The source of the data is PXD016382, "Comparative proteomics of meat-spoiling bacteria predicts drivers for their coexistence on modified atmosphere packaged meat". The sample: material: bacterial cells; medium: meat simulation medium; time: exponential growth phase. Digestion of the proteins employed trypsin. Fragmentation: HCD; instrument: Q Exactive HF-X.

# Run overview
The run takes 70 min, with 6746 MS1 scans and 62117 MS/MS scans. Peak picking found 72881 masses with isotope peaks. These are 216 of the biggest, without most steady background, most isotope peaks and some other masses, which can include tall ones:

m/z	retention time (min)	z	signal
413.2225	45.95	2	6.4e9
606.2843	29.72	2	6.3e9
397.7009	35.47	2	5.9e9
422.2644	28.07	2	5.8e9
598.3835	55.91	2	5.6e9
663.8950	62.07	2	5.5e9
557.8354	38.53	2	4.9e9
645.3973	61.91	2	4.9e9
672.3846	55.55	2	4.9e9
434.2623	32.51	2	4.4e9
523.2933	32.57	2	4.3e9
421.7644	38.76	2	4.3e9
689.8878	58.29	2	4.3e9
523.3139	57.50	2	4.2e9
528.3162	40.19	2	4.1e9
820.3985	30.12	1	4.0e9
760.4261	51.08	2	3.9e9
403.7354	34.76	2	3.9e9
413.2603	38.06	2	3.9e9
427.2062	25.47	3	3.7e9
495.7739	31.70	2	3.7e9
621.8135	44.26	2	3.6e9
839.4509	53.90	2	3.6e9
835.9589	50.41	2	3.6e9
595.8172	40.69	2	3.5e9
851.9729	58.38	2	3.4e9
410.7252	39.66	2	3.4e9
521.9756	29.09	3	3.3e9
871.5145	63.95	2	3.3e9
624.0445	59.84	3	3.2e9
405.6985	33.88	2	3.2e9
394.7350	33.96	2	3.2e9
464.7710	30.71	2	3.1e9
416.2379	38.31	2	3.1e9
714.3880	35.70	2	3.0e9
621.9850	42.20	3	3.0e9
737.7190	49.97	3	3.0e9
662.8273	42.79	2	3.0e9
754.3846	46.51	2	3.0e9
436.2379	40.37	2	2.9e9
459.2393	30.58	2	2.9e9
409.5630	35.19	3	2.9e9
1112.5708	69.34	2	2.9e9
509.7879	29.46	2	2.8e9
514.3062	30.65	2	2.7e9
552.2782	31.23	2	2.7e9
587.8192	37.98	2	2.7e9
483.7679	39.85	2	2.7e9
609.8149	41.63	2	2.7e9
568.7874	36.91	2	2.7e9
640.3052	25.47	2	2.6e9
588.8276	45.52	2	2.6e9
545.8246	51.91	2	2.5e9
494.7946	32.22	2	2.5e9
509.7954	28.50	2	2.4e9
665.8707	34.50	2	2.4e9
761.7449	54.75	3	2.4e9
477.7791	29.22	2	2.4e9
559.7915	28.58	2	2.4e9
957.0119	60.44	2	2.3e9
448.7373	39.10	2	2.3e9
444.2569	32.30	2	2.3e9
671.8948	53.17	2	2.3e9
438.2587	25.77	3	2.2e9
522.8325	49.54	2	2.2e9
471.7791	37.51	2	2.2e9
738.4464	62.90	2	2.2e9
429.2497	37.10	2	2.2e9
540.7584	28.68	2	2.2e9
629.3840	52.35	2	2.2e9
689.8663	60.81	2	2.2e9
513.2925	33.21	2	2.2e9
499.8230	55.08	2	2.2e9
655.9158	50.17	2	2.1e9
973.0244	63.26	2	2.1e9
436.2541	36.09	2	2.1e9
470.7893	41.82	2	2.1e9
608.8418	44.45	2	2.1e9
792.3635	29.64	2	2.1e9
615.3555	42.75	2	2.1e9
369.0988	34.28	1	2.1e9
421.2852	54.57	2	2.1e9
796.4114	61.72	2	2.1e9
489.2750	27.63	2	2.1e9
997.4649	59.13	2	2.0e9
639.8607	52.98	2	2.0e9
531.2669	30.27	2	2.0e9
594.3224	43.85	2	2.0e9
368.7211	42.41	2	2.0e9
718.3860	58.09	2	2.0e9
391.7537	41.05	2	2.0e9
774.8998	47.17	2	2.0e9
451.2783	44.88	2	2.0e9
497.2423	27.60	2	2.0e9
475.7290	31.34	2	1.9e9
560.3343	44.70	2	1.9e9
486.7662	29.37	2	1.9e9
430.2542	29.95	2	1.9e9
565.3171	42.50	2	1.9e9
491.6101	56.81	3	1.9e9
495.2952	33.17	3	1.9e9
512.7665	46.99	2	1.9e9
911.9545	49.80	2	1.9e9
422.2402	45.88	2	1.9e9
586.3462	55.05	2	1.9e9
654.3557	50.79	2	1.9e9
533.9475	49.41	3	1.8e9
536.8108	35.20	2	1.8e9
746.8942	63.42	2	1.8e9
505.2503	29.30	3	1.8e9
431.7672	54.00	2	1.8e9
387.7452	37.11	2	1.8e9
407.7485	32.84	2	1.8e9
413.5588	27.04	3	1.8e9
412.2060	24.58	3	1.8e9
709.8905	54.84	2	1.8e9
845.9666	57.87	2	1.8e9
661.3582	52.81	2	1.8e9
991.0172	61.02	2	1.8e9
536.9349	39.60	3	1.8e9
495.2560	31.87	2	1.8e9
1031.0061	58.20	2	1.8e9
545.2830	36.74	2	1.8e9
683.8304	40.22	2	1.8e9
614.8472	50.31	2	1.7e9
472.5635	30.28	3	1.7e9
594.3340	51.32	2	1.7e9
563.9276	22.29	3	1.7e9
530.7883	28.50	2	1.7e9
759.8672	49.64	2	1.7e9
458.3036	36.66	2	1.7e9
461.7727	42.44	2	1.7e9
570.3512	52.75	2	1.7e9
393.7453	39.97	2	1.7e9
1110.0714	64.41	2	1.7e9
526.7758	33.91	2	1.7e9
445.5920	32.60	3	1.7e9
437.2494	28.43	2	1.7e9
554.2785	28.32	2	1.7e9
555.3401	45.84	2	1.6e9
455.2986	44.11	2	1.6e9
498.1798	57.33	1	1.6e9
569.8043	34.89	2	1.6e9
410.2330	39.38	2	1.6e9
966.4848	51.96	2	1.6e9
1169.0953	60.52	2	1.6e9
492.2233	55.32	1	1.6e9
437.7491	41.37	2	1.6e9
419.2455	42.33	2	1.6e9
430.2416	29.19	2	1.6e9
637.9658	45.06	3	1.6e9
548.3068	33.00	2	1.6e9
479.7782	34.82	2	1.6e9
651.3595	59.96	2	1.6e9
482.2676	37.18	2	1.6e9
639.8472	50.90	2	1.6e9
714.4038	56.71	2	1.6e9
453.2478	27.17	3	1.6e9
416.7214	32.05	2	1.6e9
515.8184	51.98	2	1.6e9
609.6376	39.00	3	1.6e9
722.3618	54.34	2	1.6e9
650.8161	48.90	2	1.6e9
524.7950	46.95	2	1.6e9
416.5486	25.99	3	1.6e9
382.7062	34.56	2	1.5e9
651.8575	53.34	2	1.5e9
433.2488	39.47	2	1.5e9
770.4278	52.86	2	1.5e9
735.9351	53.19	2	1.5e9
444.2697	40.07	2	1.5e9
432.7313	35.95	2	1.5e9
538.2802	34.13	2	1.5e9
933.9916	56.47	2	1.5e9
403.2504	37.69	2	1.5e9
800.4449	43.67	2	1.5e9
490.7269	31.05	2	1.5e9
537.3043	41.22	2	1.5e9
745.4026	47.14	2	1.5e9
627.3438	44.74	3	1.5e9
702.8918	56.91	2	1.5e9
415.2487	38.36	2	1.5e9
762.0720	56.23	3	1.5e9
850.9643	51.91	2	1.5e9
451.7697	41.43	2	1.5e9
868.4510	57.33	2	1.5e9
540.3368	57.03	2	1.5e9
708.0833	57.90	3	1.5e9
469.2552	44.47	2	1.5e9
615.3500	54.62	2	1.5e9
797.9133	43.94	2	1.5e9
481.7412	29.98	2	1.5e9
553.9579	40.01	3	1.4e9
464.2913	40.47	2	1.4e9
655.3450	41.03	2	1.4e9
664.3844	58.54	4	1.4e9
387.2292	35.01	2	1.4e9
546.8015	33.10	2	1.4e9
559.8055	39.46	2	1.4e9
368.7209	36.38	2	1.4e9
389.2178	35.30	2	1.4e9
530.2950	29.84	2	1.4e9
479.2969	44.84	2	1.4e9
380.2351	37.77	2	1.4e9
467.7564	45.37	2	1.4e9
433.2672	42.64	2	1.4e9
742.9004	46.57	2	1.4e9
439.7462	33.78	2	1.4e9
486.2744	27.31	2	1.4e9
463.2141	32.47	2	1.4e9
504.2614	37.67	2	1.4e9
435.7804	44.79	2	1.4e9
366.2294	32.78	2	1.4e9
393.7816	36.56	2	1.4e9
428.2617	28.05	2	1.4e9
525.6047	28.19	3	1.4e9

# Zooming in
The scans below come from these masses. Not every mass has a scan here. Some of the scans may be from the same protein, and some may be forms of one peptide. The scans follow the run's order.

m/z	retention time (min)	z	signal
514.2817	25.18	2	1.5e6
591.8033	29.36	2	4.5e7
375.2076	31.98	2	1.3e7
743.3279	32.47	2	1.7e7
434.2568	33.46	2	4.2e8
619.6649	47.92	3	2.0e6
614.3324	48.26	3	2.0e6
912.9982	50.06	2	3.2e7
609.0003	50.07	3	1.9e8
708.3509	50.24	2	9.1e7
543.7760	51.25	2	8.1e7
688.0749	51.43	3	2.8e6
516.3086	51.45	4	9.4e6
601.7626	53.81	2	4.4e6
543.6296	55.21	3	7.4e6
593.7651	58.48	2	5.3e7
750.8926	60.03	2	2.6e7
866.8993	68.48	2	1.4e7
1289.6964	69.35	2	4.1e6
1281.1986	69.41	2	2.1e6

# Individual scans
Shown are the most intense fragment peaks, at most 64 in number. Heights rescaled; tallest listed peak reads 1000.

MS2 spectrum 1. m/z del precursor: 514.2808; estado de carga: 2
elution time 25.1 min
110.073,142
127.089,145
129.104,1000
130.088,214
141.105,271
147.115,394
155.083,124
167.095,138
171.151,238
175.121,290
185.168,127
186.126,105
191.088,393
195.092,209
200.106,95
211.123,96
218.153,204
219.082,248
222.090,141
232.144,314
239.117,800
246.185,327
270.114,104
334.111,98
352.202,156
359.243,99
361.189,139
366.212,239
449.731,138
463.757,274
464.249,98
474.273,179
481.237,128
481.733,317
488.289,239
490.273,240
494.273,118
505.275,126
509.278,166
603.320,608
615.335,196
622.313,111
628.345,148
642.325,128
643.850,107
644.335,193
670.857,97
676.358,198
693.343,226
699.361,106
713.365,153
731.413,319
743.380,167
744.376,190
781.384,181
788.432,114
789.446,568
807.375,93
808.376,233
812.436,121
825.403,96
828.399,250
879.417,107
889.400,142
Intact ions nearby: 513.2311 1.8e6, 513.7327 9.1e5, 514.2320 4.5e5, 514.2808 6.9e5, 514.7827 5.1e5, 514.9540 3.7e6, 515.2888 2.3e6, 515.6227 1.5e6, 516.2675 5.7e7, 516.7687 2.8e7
Fragment ions: [(110.073, "H immonium"), (129.104, "y1-H2O"), (130.088, "y1-NH3"), (147.115, "y1"), (211.123, "a2"), (218.153, "y2"), (239.117, "b2"), (352.202, "b3"), (463.757, "y8(2+)"), (505.275, "parent-H2O(2+)"), (676.358, "y6"), (789.446, "y7")]
Peptide: THIEETVAK
Est. probability: 0.99
Likely interfering peptide: M(ox)ADAM(ox)IEGR/2 at m/z 513.23, with y1 175.121, b2 219.082, y2 232.144, b3 334.111, y3 361.189, y4 474.273, y7 807.375

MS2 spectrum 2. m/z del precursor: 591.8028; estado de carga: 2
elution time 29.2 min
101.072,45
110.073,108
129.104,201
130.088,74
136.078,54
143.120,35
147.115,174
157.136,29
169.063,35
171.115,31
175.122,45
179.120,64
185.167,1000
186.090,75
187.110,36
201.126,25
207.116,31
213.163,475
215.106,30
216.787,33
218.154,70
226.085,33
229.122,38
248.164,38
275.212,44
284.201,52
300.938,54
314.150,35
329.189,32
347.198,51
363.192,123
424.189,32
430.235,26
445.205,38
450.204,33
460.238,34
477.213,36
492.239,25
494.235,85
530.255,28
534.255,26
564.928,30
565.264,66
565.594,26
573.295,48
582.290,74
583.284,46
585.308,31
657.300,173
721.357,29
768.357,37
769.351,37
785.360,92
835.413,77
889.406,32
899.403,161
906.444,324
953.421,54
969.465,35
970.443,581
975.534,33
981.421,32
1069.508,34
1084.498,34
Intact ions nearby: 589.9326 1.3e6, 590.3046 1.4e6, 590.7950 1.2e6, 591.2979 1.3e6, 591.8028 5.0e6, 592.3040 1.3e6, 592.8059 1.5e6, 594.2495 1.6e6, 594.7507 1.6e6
Fragment ions: [(101.072, "Q immonium"), (129.104, "y1-H2O"), (130.088, "y1-NH3"), (136.078, "Y immonium"), (143.120, "VA-CO internal"), (147.115, "y1"), (171.115, "VA internal"), (185.167, "a2"), (186.090, "AN internal"), (201.126, "y2-NH3"), (213.163, "b2"), (218.154, "y2"), (284.201, "b3"), (314.150, "ANQ internal"), (329.189, "y3-H2O"), (347.198, "y3"), (430.235, "y4-CH4SO"), (450.204, "y7(2+)"), (477.213, "y8-NH3(2+)"), (494.235, "y4"), (583.284, "parent-NH3(2+)"), (657.300, "y5"), (721.357, "y6-CH4SO"), (785.360, "y6"), (899.403, "y7"), (906.444, "y8-CH4SO"), (953.421, "y8-NH3"), (970.443, "y8"), (1069.508, "y9")]
Peptide: LVANQYM(ox)EAK
Est. probability: 0.99

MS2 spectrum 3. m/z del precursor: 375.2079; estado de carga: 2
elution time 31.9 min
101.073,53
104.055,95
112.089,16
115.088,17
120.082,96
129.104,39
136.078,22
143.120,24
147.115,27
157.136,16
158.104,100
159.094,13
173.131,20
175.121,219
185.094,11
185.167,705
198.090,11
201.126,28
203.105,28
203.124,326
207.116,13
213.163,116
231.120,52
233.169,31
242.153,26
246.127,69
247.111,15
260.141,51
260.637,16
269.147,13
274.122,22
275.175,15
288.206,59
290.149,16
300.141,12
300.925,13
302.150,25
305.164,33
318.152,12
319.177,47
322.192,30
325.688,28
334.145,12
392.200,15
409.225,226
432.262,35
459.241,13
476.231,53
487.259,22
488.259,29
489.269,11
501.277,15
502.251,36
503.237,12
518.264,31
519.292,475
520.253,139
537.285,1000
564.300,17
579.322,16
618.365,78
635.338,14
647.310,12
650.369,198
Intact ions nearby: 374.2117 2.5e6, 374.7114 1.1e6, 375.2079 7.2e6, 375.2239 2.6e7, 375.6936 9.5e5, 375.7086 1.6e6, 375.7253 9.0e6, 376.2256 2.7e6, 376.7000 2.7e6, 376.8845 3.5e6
Fragment ions: [(104.055, "M immonium"), (112.089, "R-NH3 immonium"), (175.121, "y1"), (203.124, "a2"), (231.120, "b2"), (300.141, "b3-H2O"), (302.150, "y3-NH3"), (318.152, "b3"), (319.177, "y3"), (432.262, "y4"), (488.259, "b5"), (519.292, "y5"), (618.365, "y6")]
Peptide: MVSIGSR
Est. probability: 0.99

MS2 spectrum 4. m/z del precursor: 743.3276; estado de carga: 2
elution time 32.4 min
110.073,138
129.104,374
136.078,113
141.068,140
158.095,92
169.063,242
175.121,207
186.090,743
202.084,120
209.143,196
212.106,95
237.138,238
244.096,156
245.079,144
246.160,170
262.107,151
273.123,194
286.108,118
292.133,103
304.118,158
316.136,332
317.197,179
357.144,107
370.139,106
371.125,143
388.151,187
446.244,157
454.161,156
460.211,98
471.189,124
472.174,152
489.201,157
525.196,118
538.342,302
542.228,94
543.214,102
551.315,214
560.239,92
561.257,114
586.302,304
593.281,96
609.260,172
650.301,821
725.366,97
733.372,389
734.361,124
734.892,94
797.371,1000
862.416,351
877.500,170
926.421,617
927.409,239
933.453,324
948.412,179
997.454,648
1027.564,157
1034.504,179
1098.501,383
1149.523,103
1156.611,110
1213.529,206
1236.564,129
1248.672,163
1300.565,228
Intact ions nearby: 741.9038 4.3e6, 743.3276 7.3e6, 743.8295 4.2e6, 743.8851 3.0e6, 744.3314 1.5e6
Fragment ions: [(158.095, "a2"), (169.063, "b2-NH3"), (175.121, "y1"), (186.090, "b2"), (202.084, "NS internal"), (246.160, "y2"), (273.123, "b3"), (286.108, "SDT-H2O internal"), (304.118, "SDT internal"), (317.197, "y3"), (370.139, "b4-H2O"), (371.125, "b4-NH3"), (388.151, "b4"), (446.244, "y4"), (471.189, "b5-H2O"), (472.174, "b5-NH3"), (489.201, "b5"), (542.228, "b6-H2O"), (543.214, "b6-NH3"), (560.239, "b6"), (586.302, "y6-CH4SO"), (593.281, "y5"), (650.301, "y6"), (733.372, "y7-CH4SO"), (797.371, "y7"), (862.416, "y8-CH4SO"), (926.421, "y8"), (933.453, "y9-CH4SO"), (997.454, "y9"), (1034.504, "y10-CH4SO"), (1098.501, "y10"), (1213.529, "y11"), (1236.564, "y12-CH4SO"), (1300.565, "y12")]
Peptide: ANSDTAEFGM(ox)EAAR
Est. probability: 0.99
Likely interfering peptide: SDKETPLANENIR/2 at m/z 743.89, with b4 460.211, b5 561.257, y9 1027.564, y10 1156.611

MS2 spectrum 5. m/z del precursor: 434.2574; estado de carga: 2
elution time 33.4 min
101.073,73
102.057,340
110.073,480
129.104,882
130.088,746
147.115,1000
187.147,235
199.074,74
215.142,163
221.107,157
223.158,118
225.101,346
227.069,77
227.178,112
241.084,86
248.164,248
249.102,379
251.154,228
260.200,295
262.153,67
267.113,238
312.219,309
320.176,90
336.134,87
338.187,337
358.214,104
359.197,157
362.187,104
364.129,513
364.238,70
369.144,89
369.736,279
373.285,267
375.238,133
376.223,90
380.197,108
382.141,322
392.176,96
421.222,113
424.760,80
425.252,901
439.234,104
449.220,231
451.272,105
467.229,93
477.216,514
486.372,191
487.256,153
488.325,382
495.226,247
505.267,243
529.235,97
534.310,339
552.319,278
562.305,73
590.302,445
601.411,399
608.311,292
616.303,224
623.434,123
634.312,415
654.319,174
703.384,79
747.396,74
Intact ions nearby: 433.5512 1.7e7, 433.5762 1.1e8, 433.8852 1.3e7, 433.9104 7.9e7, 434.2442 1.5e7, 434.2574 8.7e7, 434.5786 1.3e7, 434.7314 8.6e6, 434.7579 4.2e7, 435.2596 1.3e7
Fragment ions: [(102.057, "a1"), (110.073, "H immonium"), (129.104, "y1-H2O"), (130.088, "y1-NH3"), (147.115, "y1"), (223.158, "HI-CO internal"), (227.069, "b2-H2O"), (227.178, "IL internal"), (251.154, "HI internal"), (260.200, "y2"), (312.219, "y5(2+)"), (364.129, "b3-H2O"), (364.238, "HIL internal"), (369.736, "y6(2+)"), (373.285, "y3"), (382.141, "b3"), (425.252, "parent-H2O(2+)"), (467.229, "a4"), (477.216, "b4-H2O"), (486.372, "y4"), (495.226, "b4"), (590.302, "b5-H2O"), (608.311, "b5"), (623.434, "y5"), (703.384, "b6-H2O")]
Peptide: EDHILLK
Est. probability: 0.99

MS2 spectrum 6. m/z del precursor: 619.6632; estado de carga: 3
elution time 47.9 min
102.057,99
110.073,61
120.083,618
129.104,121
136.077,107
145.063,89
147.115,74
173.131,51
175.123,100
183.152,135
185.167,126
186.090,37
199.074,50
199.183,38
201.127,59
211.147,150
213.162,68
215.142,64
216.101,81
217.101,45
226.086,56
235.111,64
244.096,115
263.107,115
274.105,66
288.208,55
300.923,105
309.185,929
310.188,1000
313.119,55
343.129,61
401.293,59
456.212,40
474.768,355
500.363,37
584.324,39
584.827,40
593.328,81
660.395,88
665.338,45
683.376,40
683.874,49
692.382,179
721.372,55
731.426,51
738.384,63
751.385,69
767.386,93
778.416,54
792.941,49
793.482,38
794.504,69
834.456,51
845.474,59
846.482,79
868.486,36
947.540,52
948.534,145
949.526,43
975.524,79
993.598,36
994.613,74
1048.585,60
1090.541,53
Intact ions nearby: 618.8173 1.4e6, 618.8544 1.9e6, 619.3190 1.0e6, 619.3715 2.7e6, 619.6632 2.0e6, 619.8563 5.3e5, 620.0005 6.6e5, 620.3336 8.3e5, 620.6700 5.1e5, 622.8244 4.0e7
Fragment ions: [(102.057, "E immonium"), (110.073, "H immonium"), (145.063, "b2"), (175.123, "y1"), (274.105, "b3"), (343.129, "b4-H2O"), (456.212, "b5-H2O"), (584.324, "y10-H2O(2+)"), (584.827, "y10-H2O(2+)+i"), (593.328, "y10(2+)"), (683.376, "y12-H2O(2+)"), (683.874, "y12-NH3(2+)"), (692.382, "y12(2+)"), (721.372, "y6"), (834.456, "y7"), (947.540, "y8"), (1048.585, "y9")]
Peptide: SGESIPTHTLIW(diox)TAGVR
Est. probability: 0.35
Also possible: none of these - 0.65

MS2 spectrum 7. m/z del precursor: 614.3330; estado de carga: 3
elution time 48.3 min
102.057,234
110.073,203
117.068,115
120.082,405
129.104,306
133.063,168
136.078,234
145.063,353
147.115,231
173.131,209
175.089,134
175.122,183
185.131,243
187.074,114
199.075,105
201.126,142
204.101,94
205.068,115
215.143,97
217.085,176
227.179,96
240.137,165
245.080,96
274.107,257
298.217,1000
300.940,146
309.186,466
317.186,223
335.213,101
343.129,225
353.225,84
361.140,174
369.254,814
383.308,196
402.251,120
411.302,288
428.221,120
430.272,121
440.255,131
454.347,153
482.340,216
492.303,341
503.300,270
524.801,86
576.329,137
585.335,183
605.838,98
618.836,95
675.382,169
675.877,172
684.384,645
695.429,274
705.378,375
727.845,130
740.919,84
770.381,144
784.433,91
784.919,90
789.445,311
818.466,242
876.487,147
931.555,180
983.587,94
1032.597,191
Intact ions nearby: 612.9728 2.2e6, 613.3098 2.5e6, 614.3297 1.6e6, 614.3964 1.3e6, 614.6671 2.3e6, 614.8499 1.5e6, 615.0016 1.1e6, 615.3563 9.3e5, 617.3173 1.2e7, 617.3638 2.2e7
Fragment ions: [(102.057, "E immonium"), (110.073, "H immonium"), (117.068, "a2"), (145.063, "b2"), (175.122, "y1"), (274.107, "b3"), (343.129, "b4-H2O"), (361.140, "b4"), (402.251, "y4"), (503.300, "y5"), (576.329, "y10-H2O(2+)"), (585.335, "y10(2+)"), (675.382, "y12-H2O(2+)"), (675.877, "y12-NH3(2+)"), (684.384, "y12(2+)"), (705.378, "y6"), (818.466, "y7"), (931.555, "y8"), (1032.597, "y9")]
Peptide: SGESIPTHTLIW(ox)TAGVR
Est. probability: 0.90

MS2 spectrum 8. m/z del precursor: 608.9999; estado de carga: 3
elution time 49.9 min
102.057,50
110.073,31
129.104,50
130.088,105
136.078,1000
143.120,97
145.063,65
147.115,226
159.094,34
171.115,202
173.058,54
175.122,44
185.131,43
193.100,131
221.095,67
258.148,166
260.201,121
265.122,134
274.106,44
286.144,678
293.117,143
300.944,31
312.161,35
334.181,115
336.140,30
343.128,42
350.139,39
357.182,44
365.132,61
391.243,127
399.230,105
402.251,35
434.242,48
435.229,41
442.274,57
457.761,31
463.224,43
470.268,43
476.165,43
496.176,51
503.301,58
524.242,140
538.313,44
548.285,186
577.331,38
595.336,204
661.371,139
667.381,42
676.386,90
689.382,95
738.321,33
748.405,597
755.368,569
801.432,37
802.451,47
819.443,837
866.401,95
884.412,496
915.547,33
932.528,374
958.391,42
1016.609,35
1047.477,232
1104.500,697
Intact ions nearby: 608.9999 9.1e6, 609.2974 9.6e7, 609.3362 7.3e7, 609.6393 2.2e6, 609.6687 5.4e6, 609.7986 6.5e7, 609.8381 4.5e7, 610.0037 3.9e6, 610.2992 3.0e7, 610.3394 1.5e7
Against scan 7, the neutral mass is about 16.00 Da lighter. Shared peaks include scan 7's b2, b3, y1, y4 and y5. Shifted by that mass, divided by the ion's charge: that scan's y6 to 689.382, y8 to 915.547, y9 to 1016.609, y10(2+) to 577.331, y12(2+) to 676.386.
Fragment ions: [(102.057, "E immonium"), (110.073, "H immonium"), (145.063, "b2"), (159.094, "W immonium"), (175.122, "y1"), (274.106, "b3"), (343.128, "b4-H2O"), (402.251, "y4"), (503.301, "y5"), (577.331, "y10(2+)"), (667.381, "y12-H2O(2+)"), (676.386, "y12(2+)"), (689.382, "y6"), (915.547, "y8"), (1016.609, "y9")]
Peptide: SGESIPTHTLIWTAGVR
Est. probability: 0.90
Likely interfering peptide: LGYEC(cam)GFMIK/2 at m/z 609.30, with y1 147.115, b2 171.115, y2 260.201, b3 334.181, y3 391.243, b4 463.224, y4 538.313, y5 595.336, y6 755.368, y7 884.412, b8 958.391, y8 1047.477, y9 1104.500

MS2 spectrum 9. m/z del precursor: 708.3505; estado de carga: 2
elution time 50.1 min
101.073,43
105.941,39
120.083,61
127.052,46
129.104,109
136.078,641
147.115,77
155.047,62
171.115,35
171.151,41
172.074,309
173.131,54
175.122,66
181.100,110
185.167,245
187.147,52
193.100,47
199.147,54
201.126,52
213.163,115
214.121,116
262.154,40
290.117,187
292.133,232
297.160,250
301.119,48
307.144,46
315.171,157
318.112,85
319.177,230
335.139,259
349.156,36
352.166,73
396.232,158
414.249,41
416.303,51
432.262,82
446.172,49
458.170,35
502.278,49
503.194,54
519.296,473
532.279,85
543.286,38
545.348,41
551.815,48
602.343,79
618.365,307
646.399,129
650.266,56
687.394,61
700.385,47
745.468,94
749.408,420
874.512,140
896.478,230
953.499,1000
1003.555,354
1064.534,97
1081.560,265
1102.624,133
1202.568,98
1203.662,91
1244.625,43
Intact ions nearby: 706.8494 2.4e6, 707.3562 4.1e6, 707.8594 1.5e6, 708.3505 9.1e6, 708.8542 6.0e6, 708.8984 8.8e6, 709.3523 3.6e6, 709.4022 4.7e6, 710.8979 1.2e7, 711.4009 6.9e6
Against scan 3, the neutral mass is about 666.29 Da heavier. The peaks in common include scan 3's y1, y3, y4, y5 and y6.
Fragment ions: [(101.073, "Q immonium"), (120.083, "F immonium"), (136.078, "Y immonium"), (155.047, "b2-NH3"), (171.115, "IG internal"), (172.074, "b2"), (173.131, "SI-CO internal"), (175.122, "y1"), (201.126, "SI internal"), (262.154, "y2"), (292.133, "YQ internal"), (307.144, "a3"), (318.112, "b3-NH3"), (319.177, "y3"), (335.139, "b3"), (349.156, "YQG internal"), (414.249, "y4-H2O"), (432.262, "y4"), (446.172, "b4-NH3"), (503.194, "b5-NH3"), (519.296, "y5"), (532.279, "y10-H2O(2+)"), (618.365, "y6"), (650.266, "b6-NH3"), (749.408, "y7"), (896.478, "y8"), (953.499, "y9"), (1064.534, "y10-NH3"), (1081.560, "y10"), (1244.625, "y11")]
Peptide: GNYQGFMVSIGSR
Est. probability: 0.99

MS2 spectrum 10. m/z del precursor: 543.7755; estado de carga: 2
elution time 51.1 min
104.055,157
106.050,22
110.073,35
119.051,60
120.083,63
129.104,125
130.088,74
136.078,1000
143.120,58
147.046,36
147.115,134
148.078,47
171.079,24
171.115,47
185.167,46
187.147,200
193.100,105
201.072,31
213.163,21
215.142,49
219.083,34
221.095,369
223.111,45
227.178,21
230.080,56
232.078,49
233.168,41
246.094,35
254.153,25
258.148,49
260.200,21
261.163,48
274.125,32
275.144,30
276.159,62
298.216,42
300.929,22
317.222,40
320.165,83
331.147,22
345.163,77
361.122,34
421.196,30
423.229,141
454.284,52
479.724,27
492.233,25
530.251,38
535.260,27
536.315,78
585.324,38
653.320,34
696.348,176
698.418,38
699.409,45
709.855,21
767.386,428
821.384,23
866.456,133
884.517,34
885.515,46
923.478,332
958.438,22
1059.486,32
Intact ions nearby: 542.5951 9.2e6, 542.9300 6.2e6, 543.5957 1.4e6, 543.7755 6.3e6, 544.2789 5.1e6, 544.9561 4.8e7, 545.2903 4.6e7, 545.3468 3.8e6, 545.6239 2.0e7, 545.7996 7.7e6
Fragment ions: [(120.083, "F immonium"), (129.104, "y1-H2O"), (130.088, "y1-NH3"), (136.078, "Y immonium"), (143.120, "VA-CO internal"), (147.115, "y1"), (171.115, "VA internal"), (193.100, "a2"), (221.095, "b2"), (232.078, "AC(cam) internal"), (233.168, "LF-CO internal"), (258.148, "y2-H2O"), (261.163, "LF internal"), (274.125, "C(cam)L internal"), (276.159, "y2"), (320.165, "b3"), (331.147, "VAC(cam) internal"), (345.163, "AC(cam)L internal"), (421.196, "C(cam)LF internal"), (423.229, "y3"), (492.233, "AC(cam)LF internal"), (535.260, "parent-NH3(2+)"), (536.315, "y4"), (696.348, "y5"), (767.386, "y6"), (866.456, "y7"), (923.478, "y8")]
Peptide: YGVAC(cam)LFEK
Est. probability: 0.99

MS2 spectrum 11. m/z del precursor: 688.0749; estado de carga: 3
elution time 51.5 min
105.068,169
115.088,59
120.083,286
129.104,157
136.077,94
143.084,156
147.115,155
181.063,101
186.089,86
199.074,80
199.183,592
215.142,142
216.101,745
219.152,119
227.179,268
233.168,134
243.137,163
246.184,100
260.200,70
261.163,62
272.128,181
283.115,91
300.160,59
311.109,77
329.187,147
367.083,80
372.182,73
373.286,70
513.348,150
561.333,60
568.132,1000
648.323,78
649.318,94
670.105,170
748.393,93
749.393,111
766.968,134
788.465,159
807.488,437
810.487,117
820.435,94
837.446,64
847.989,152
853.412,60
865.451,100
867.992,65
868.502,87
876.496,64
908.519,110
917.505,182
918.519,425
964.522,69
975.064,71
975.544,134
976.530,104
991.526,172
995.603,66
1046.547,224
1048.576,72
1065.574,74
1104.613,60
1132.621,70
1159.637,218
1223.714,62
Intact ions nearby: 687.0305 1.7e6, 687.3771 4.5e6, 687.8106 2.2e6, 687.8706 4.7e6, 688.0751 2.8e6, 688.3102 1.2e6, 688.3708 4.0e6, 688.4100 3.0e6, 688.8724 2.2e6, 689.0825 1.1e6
Compared with scan 5, this peptide measures about 1194.70 Da heavier. Recurring here: that scan's y1, y2 and y3.
Fragment ions: [(129.104, "y1-H2O"), (147.115, "y1"), (199.183, "a2"), (227.179, "b2"), (260.200, "y2"), (373.286, "y3"), (766.968, "y13(2+)"), (810.487, "y14(2+)"), (867.992, "y15(2+)"), (918.519, "y16(2+)"), (975.064, "y17(2+)"), (995.603, "y8"), (1223.714, "y10")]
Peptide: ILTDSPIVEVKEDHILLK
Est. probability: 0.99
Likely interfering peptide: AAEIDADVILM(ox)AK/2 at m/z 688.37, with b2 143.084, b3 272.128, y8 876.496, y9 991.526, y10 1104.613

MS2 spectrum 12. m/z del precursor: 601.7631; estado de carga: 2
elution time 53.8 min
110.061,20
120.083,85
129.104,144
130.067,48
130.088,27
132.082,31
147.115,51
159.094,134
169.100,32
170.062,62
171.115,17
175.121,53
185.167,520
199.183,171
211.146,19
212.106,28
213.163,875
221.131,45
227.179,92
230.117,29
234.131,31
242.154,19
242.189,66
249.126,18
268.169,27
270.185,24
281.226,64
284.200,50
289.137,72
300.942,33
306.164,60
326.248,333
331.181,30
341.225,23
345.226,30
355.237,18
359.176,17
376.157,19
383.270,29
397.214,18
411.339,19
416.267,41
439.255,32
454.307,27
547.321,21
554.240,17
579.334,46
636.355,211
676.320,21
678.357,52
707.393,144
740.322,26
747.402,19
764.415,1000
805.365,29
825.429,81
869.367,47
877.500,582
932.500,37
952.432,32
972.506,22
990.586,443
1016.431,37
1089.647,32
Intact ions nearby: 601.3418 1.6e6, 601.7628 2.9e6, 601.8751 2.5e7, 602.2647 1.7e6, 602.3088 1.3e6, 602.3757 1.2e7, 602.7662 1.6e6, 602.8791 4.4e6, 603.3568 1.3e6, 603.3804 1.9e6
Fragment ions: [(120.083, "F immonium"), (129.104, "y1-H2O"), (130.088, "y1-NH3"), (147.115, "y1"), (159.094, "W immonium"), (306.164, "a2"), (554.240, "y4"), (676.320, "y5-CH4SO"), (740.322, "y5"), (805.365, "y6-CH4SO"), (869.367, "y6"), (952.432, "y7-CH4SO"), (1016.431, "y7")]
Peptide: WFEWMM(ox)EK
Est. probability: 0.45
Also possible: WFEWM(ox)MEK - 0.45
These differ only in where the modification sits.
Likely interfering peptide: IVILGAGYAGLR/2 at m/z 601.88, with y1 175.121, b2 213.163, b3 326.248, y4 416.267, y5 579.334, y6 636.355, y7 707.393, y8 764.415, y9 877.500, y10 990.586

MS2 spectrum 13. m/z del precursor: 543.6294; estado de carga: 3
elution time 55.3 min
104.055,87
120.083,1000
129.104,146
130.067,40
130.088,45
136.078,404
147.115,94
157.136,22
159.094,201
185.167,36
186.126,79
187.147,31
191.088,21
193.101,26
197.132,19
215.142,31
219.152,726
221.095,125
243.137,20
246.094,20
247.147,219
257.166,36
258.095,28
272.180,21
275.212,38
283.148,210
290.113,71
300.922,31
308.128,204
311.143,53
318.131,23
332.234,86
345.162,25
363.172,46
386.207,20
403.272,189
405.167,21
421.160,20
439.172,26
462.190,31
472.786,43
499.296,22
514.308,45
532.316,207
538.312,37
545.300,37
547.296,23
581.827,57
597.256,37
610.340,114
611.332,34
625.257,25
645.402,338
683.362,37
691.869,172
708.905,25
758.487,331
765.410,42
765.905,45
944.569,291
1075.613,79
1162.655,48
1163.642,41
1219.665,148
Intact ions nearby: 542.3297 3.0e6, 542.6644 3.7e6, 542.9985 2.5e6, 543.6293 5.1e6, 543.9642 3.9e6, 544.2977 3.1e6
Fragment ions: [(104.055, "M immonium"), (120.083, "F immonium"), (129.104, "y1-H2O"), (130.088, "y1-NH3"), (136.078, "Y immonium"), (147.115, "y1"), (159.094, "W immonium"), (186.126, "GK internal"), (193.101, "YG-CO internal"), (215.142, "LE-CO internal"), (219.152, "a2"), (221.095, "YG internal"), (243.137, "LE internal"), (247.147, "b2"), (257.166, "AGK internal"), (275.212, "y2"), (283.148, "FY-CO internal"), (308.128, "YGS internal"), (311.143, "FY internal"), (318.131, "MW internal"), (332.234, "y3"), (386.207, "EAGK internal"), (403.272, "y4"), (405.167, "SMW internal"), (439.172, "YGSM internal"), (462.190, "GSMW internal"), (472.786, "y8(2+)"), (514.308, "y5-H2O"), (532.316, "y5"), (538.312, "y9(2+)"), (581.827, "y10(2+)"), (610.340, "y11(2+)"), (645.402, "y6"), (683.362, "y12-NH3(2+)"), (691.869, "y12(2+)"), (758.487, "y7"), (765.410, "y13(2+)"), (944.569, "y8"), (1075.613, "y9"), (1162.655, "y10"), (1219.665, "y11")]
Peptide: VFYGSMWLLEAGKK
Est. probability: 0.99

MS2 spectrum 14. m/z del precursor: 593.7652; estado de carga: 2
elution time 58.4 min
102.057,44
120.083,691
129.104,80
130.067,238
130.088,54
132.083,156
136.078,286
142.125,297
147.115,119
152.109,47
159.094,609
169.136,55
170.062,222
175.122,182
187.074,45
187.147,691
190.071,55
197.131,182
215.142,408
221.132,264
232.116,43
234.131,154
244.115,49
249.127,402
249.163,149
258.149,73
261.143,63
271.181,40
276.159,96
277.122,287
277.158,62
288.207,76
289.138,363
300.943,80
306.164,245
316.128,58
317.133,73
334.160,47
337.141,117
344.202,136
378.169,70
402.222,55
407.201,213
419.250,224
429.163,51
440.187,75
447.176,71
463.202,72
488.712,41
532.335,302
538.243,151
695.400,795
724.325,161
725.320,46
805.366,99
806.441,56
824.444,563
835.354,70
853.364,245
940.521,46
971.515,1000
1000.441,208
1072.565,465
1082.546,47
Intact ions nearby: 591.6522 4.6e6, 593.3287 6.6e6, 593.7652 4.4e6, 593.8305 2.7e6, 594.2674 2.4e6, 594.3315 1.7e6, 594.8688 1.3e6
Fragment ions: [(102.057, "E immonium"), (120.083, "F immonium"), (129.104, "y1-H2O"), (130.088, "y1-NH3"), (147.115, "y1"), (159.094, "W immonium"), (258.149, "y2-H2O"), (276.159, "y2"), (306.164, "a2"), (334.160, "b2"), (407.201, "y3"), (429.163, "EWM-H2O internal"), (447.176, "EWM internal"), (463.202, "b3"), (538.243, "y4"), (724.325, "y5"), (835.354, "y6-H2O"), (853.364, "y6"), (1000.441, "y7")]
Peptide: WFEWMMEK
Est. probability: 0.99
Likely interfering peptide: ITFEYIMLR/2 at m/z 593.33, with y1 175.122, b2 215.142, y2 288.207, y3 419.250, y4 532.335, y5 695.400, y6 824.444, y7 971.515, y8 1072.565

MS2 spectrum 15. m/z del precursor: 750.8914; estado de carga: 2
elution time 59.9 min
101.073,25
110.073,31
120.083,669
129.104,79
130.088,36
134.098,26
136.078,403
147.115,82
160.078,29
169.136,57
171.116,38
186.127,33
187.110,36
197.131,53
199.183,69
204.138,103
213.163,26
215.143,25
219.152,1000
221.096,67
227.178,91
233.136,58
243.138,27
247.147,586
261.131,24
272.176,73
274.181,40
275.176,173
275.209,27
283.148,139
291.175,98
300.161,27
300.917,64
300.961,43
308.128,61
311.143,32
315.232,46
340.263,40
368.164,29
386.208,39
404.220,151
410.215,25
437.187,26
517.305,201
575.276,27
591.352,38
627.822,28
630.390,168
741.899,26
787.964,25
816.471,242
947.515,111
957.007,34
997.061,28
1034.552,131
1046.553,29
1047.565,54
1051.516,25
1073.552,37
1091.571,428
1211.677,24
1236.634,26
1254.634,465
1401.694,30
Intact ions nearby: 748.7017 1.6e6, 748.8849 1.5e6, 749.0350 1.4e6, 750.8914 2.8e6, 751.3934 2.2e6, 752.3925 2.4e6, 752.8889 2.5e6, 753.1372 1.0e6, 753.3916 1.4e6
Against scan 13, this peptide measures about 128.10 Da lighter. Shared peaks include scan 13's b2 and y1. Moved by the same mass: that scan's y3 to 204.138 (y2 here), y4 to 275.176 (y3 here), y5 to 404.220 (y4 here), y6 to 517.305 (y5 here), y7 to 630.390 (y6 here).
Fragment ions: [(120.083, "F immonium"), (129.104, "y1-H2O"), (130.088, "y1-NH3"), (136.078, "Y immonium"), (147.115, "y1"), (186.127, "y2-H2O"), (187.110, "y2-NH3"), (199.183, "LL-CO internal"), (204.138, "y2"), (215.143, "LE-CO internal"), (219.152, "a2"), (221.096, "YG internal"), (227.178, "LL internal"), (243.138, "LE internal"), (247.147, "b2"), (275.176, "y3"), (283.148, "FY-CO internal"), (308.128, "YGS internal"), (311.143, "FY internal"), (368.164, "FYG internal"), (386.208, "y4-H2O"), (404.220, "y4"), (410.215, "b3"), (517.305, "y5"), (627.822, "y11(2+)"), (630.390, "y6"), (816.471, "y7"), (947.515, "y8"), (1034.552, "y9"), (1073.552, "y10-H2O"), (1091.571, "y10"), (1236.634, "y11-H2O"), (1254.634, "y11"), (1401.694, "y12")]
Peptide: VFYGSMWLLEAGK
Est. probability: 0.99

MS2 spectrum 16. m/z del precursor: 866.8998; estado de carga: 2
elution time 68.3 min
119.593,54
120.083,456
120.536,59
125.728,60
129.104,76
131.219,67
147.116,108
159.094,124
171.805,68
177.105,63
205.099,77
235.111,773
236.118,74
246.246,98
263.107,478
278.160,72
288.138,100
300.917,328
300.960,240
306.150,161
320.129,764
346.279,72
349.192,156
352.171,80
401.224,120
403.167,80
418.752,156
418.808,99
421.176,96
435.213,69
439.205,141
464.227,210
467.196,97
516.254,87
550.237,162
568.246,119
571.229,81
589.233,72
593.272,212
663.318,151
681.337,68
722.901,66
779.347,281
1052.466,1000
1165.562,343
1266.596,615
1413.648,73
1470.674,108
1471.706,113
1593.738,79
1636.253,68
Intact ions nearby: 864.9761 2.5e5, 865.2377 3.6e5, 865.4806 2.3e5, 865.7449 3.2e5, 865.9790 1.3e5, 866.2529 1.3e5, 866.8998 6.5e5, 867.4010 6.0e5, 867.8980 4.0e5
Fragment ions: [(120.083, "F immonium"), (129.104, "y1-H2O"), (147.116, "y1"), (159.094, "W immonium"), (177.105, "FG-CO internal"), (205.099, "FG internal"), (235.111, "a2"), (263.107, "b2"), (278.160, "y2"), (288.138, "GFT-H2O internal"), (306.150, "GFT internal"), (320.129, "b3"), (349.192, "y3"), (352.171, "FGF internal"), (401.224, "TLW internal"), (403.167, "SWE internal"), (439.205, "a4"), (464.227, "y4"), (467.196, "b4"), (550.237, "b5-H2O"), (568.246, "b5"), (593.272, "y5"), (663.318, "b6-H2O"), (681.337, "b6"), (779.347, "y6"), (1052.466, "y8"), (1165.562, "y9"), (1266.596, "y10"), (1413.648, "y11"), (1470.674, "y12")]
Peptide: DFGFTLWSWEDAMK
Est. probability: 0.99

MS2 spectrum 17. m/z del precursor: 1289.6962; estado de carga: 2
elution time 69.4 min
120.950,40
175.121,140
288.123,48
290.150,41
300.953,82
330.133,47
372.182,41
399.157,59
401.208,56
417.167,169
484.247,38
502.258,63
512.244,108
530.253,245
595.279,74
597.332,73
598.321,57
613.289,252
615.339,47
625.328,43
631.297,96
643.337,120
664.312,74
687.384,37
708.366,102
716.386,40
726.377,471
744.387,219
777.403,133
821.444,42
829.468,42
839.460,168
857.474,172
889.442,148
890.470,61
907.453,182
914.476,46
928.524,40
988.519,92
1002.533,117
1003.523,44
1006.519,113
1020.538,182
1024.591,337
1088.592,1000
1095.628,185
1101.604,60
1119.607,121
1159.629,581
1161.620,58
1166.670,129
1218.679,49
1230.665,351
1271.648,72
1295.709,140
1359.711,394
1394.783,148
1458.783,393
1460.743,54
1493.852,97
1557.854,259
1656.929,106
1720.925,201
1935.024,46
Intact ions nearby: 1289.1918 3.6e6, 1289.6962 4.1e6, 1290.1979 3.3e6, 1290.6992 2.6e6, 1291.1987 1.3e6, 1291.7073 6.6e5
Fragment ions: [(175.121, "y1"), (288.123, "SAE internal"), (290.150, "y2"), (330.133, "AEE internal"), (372.182, "EEI internal"), (401.208, "b4"), (417.167, "SAEE internal"), (502.258, "a5"), (512.244, "b5-H2O"), (530.253, "b5"), (615.339, "a6"), (625.328, "b6-H2O"), (643.337, "b6"), (664.312, "y5"), (726.377, "b7-H2O"), (744.387, "b7"), (777.403, "y6"), (839.460, "b8-H2O"), (857.474, "b8"), (1002.533, "b9-H2O"), (1020.538, "b9"), (1024.591, "y9-CH4SO"), (1088.592, "y9"), (1095.628, "y10-CH4SO"), (1101.604, "b10-H2O"), (1119.607, "b10"), (1159.629, "y10"), (1166.670, "y11-CH4SO"), (1218.679, "b11"), (1230.665, "y11"), (1295.709, "y12-CH4SO"), (1359.711, "y12"), (1394.783, "y13-CH4SO"), (1458.783, "y13"), (1493.852, "y14-CH4SO"), (1557.854, "y14"), (1720.925, "y15")]
Peptide: ISAEEITLYVVEAAPTILNM(ox)LDR isolated at M+1
Est. probability: 0.99

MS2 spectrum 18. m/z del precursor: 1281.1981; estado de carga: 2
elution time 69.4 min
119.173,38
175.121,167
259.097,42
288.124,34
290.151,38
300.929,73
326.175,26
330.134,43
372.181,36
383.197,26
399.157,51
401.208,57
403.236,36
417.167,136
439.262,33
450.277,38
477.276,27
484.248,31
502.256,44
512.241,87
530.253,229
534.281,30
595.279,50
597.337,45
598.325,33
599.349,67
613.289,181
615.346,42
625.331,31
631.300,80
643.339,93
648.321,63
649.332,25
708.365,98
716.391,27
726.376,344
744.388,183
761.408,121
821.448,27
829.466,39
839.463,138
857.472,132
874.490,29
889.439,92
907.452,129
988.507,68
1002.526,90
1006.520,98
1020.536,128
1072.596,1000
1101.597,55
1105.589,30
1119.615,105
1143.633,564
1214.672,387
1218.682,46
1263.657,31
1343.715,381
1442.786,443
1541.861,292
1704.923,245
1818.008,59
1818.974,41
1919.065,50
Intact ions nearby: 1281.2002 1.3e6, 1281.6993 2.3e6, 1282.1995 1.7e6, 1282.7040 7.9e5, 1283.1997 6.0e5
Fragment ions: [(175.121, "y1"), (259.097, "EE internal"), (288.124, "SAE internal"), (290.151, "y2"), (330.134, "AEE internal"), (372.181, "EEI internal"), (383.197, "b4-H2O"), (401.208, "b4"), (403.236, "y3"), (417.167, "SAEE internal"), (477.276, "TLYV internal"), (502.256, "a5"), (512.241, "b5-H2O"), (530.253, "b5"), (534.281, "y4"), (615.346, "a6"), (625.331, "b6-H2O"), (631.300, "y5-NH3"), (643.339, "b6"), (648.321, "y5"), (716.391, "a7"), (726.376, "b7-H2O"), (744.388, "b7"), (761.408, "y6"), (839.463, "b8-H2O"), (857.472, "b8"), (874.490, "y7"), (1002.526, "b9-H2O"), (1020.536, "b9"), (1072.596, "y9"), (1101.597, "b10-H2O"), (1119.615, "b10"), (1143.633, "y10"), (1214.672, "y11"), (1218.682, "b11"), (1343.715, "y12"), (1442.786, "y13"), (1541.861, "y14"), (1704.923, "y15"), (1818.008, "y16"), (1919.065, "y17")]
Peptide: ISAEEITLYVVEAAPTILNMLDR
Est. probability: 0.99

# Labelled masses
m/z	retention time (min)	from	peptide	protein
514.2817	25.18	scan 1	THIEETVAK	NADH:ubiquinone reductase (non-electrogenic) (A0A2R7ZTK3)
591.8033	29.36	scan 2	LVANQYM(ox)EAK	NADH:ubiquinone reductase (non-electrogenic) (A0A2R7ZTK3)
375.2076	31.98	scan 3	MVSIGSR	NADH:ubiquinone reductase (non-electrogenic) (A0A2R7ZTK3)
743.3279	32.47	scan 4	ANSDTAEFGM(ox)EAAR	NADH:ubiquinone reductase (non-electrogenic) (A0A2R7ZTK3)
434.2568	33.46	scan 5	EDHILLK	NADH:ubiquinone reductase (non-electrogenic) (A0A2R7ZTK3)
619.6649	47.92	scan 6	SGESIPTHTLIW(diox)TAGVR (only a guess)	NADH:ubiquinone reductase (non-electrogenic) (A0A2R7ZTK3), if the peptide is right
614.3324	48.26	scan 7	SGESIPTHTLIW(ox)TAGVR	NADH:ubiquinone reductase (non-electrogenic) (A0A2R7ZTK3)
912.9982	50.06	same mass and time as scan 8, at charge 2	SGESIPTHTLIWTAGVR	NADH:ubiquinone reductase (non-electrogenic) (A0A2R7ZTK3)
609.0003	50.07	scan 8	SGESIPTHTLIWTAGVR	NADH:ubiquinone reductase (non-electrogenic) (A0A2R7ZTK3)
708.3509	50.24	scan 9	GNYQGFMVSIGSR	NADH:ubiquinone reductase (non-electrogenic) (A0A2R7ZTK3)
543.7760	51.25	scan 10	YGVAC(cam)LFEK	NADH:ubiquinone reductase (non-electrogenic) (A0A2R7ZTK3)
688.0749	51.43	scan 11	ILTDSPIVEVKEDHILLK	NADH:ubiquinone reductase (non-electrogenic) (A0A2R7ZTK3)
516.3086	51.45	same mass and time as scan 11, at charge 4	ILTDSPIVEVKEDHILLK	NADH:ubiquinone reductase (non-electrogenic) (A0A2R7ZTK3)
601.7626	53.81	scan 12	WFEWMM(ox)EK (site uncertain)	NADH:ubiquinone reductase (non-electrogenic) (A0A2R7ZTK3)
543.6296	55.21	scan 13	VFYGSMWLLEAGKK	NADH:ubiquinone reductase (non-electrogenic) (A0A2R7ZTK3)
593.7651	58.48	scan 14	WFEWMMEK	NADH:ubiquinone reductase (non-electrogenic) (A0A2R7ZTK3)
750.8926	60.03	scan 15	VFYGSMWLLEAGK	NADH:ubiquinone reductase (non-electrogenic) (A0A2R7ZTK3)
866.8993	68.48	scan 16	DFGFTLWSWEDAMK	NADH:ubiquinone reductase (non-electrogenic) (A0A2R7ZTK3)
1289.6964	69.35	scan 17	ISAEEITLYVVEAAPTILNM(ox)LDR isolated at M+1	NADH:ubiquinone reductase (non-electrogenic) (A0A2R7ZTK3)
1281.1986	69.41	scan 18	ISAEEITLYVVEAAPTILNMLDR	NADH:ubiquinone reductase (non-electrogenic) (A0A2R7ZTK3)

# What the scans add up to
- Scans 1, 2, 3, 4, 5, 7, 8, 9, 10, 11, 12, 13, 14, 15, 16, 17 and 18: 14 peptides of NADH:ubiquinone reductase (non-electrogenic) (CKN69_03465, A0A2R7ZTK3). These scans cover residues 123-136, 139-147, 192-214, 231-279, 283-292, 346-367, 432-445 and 513-520 of its 623 residues. Scan 6 may belong here too.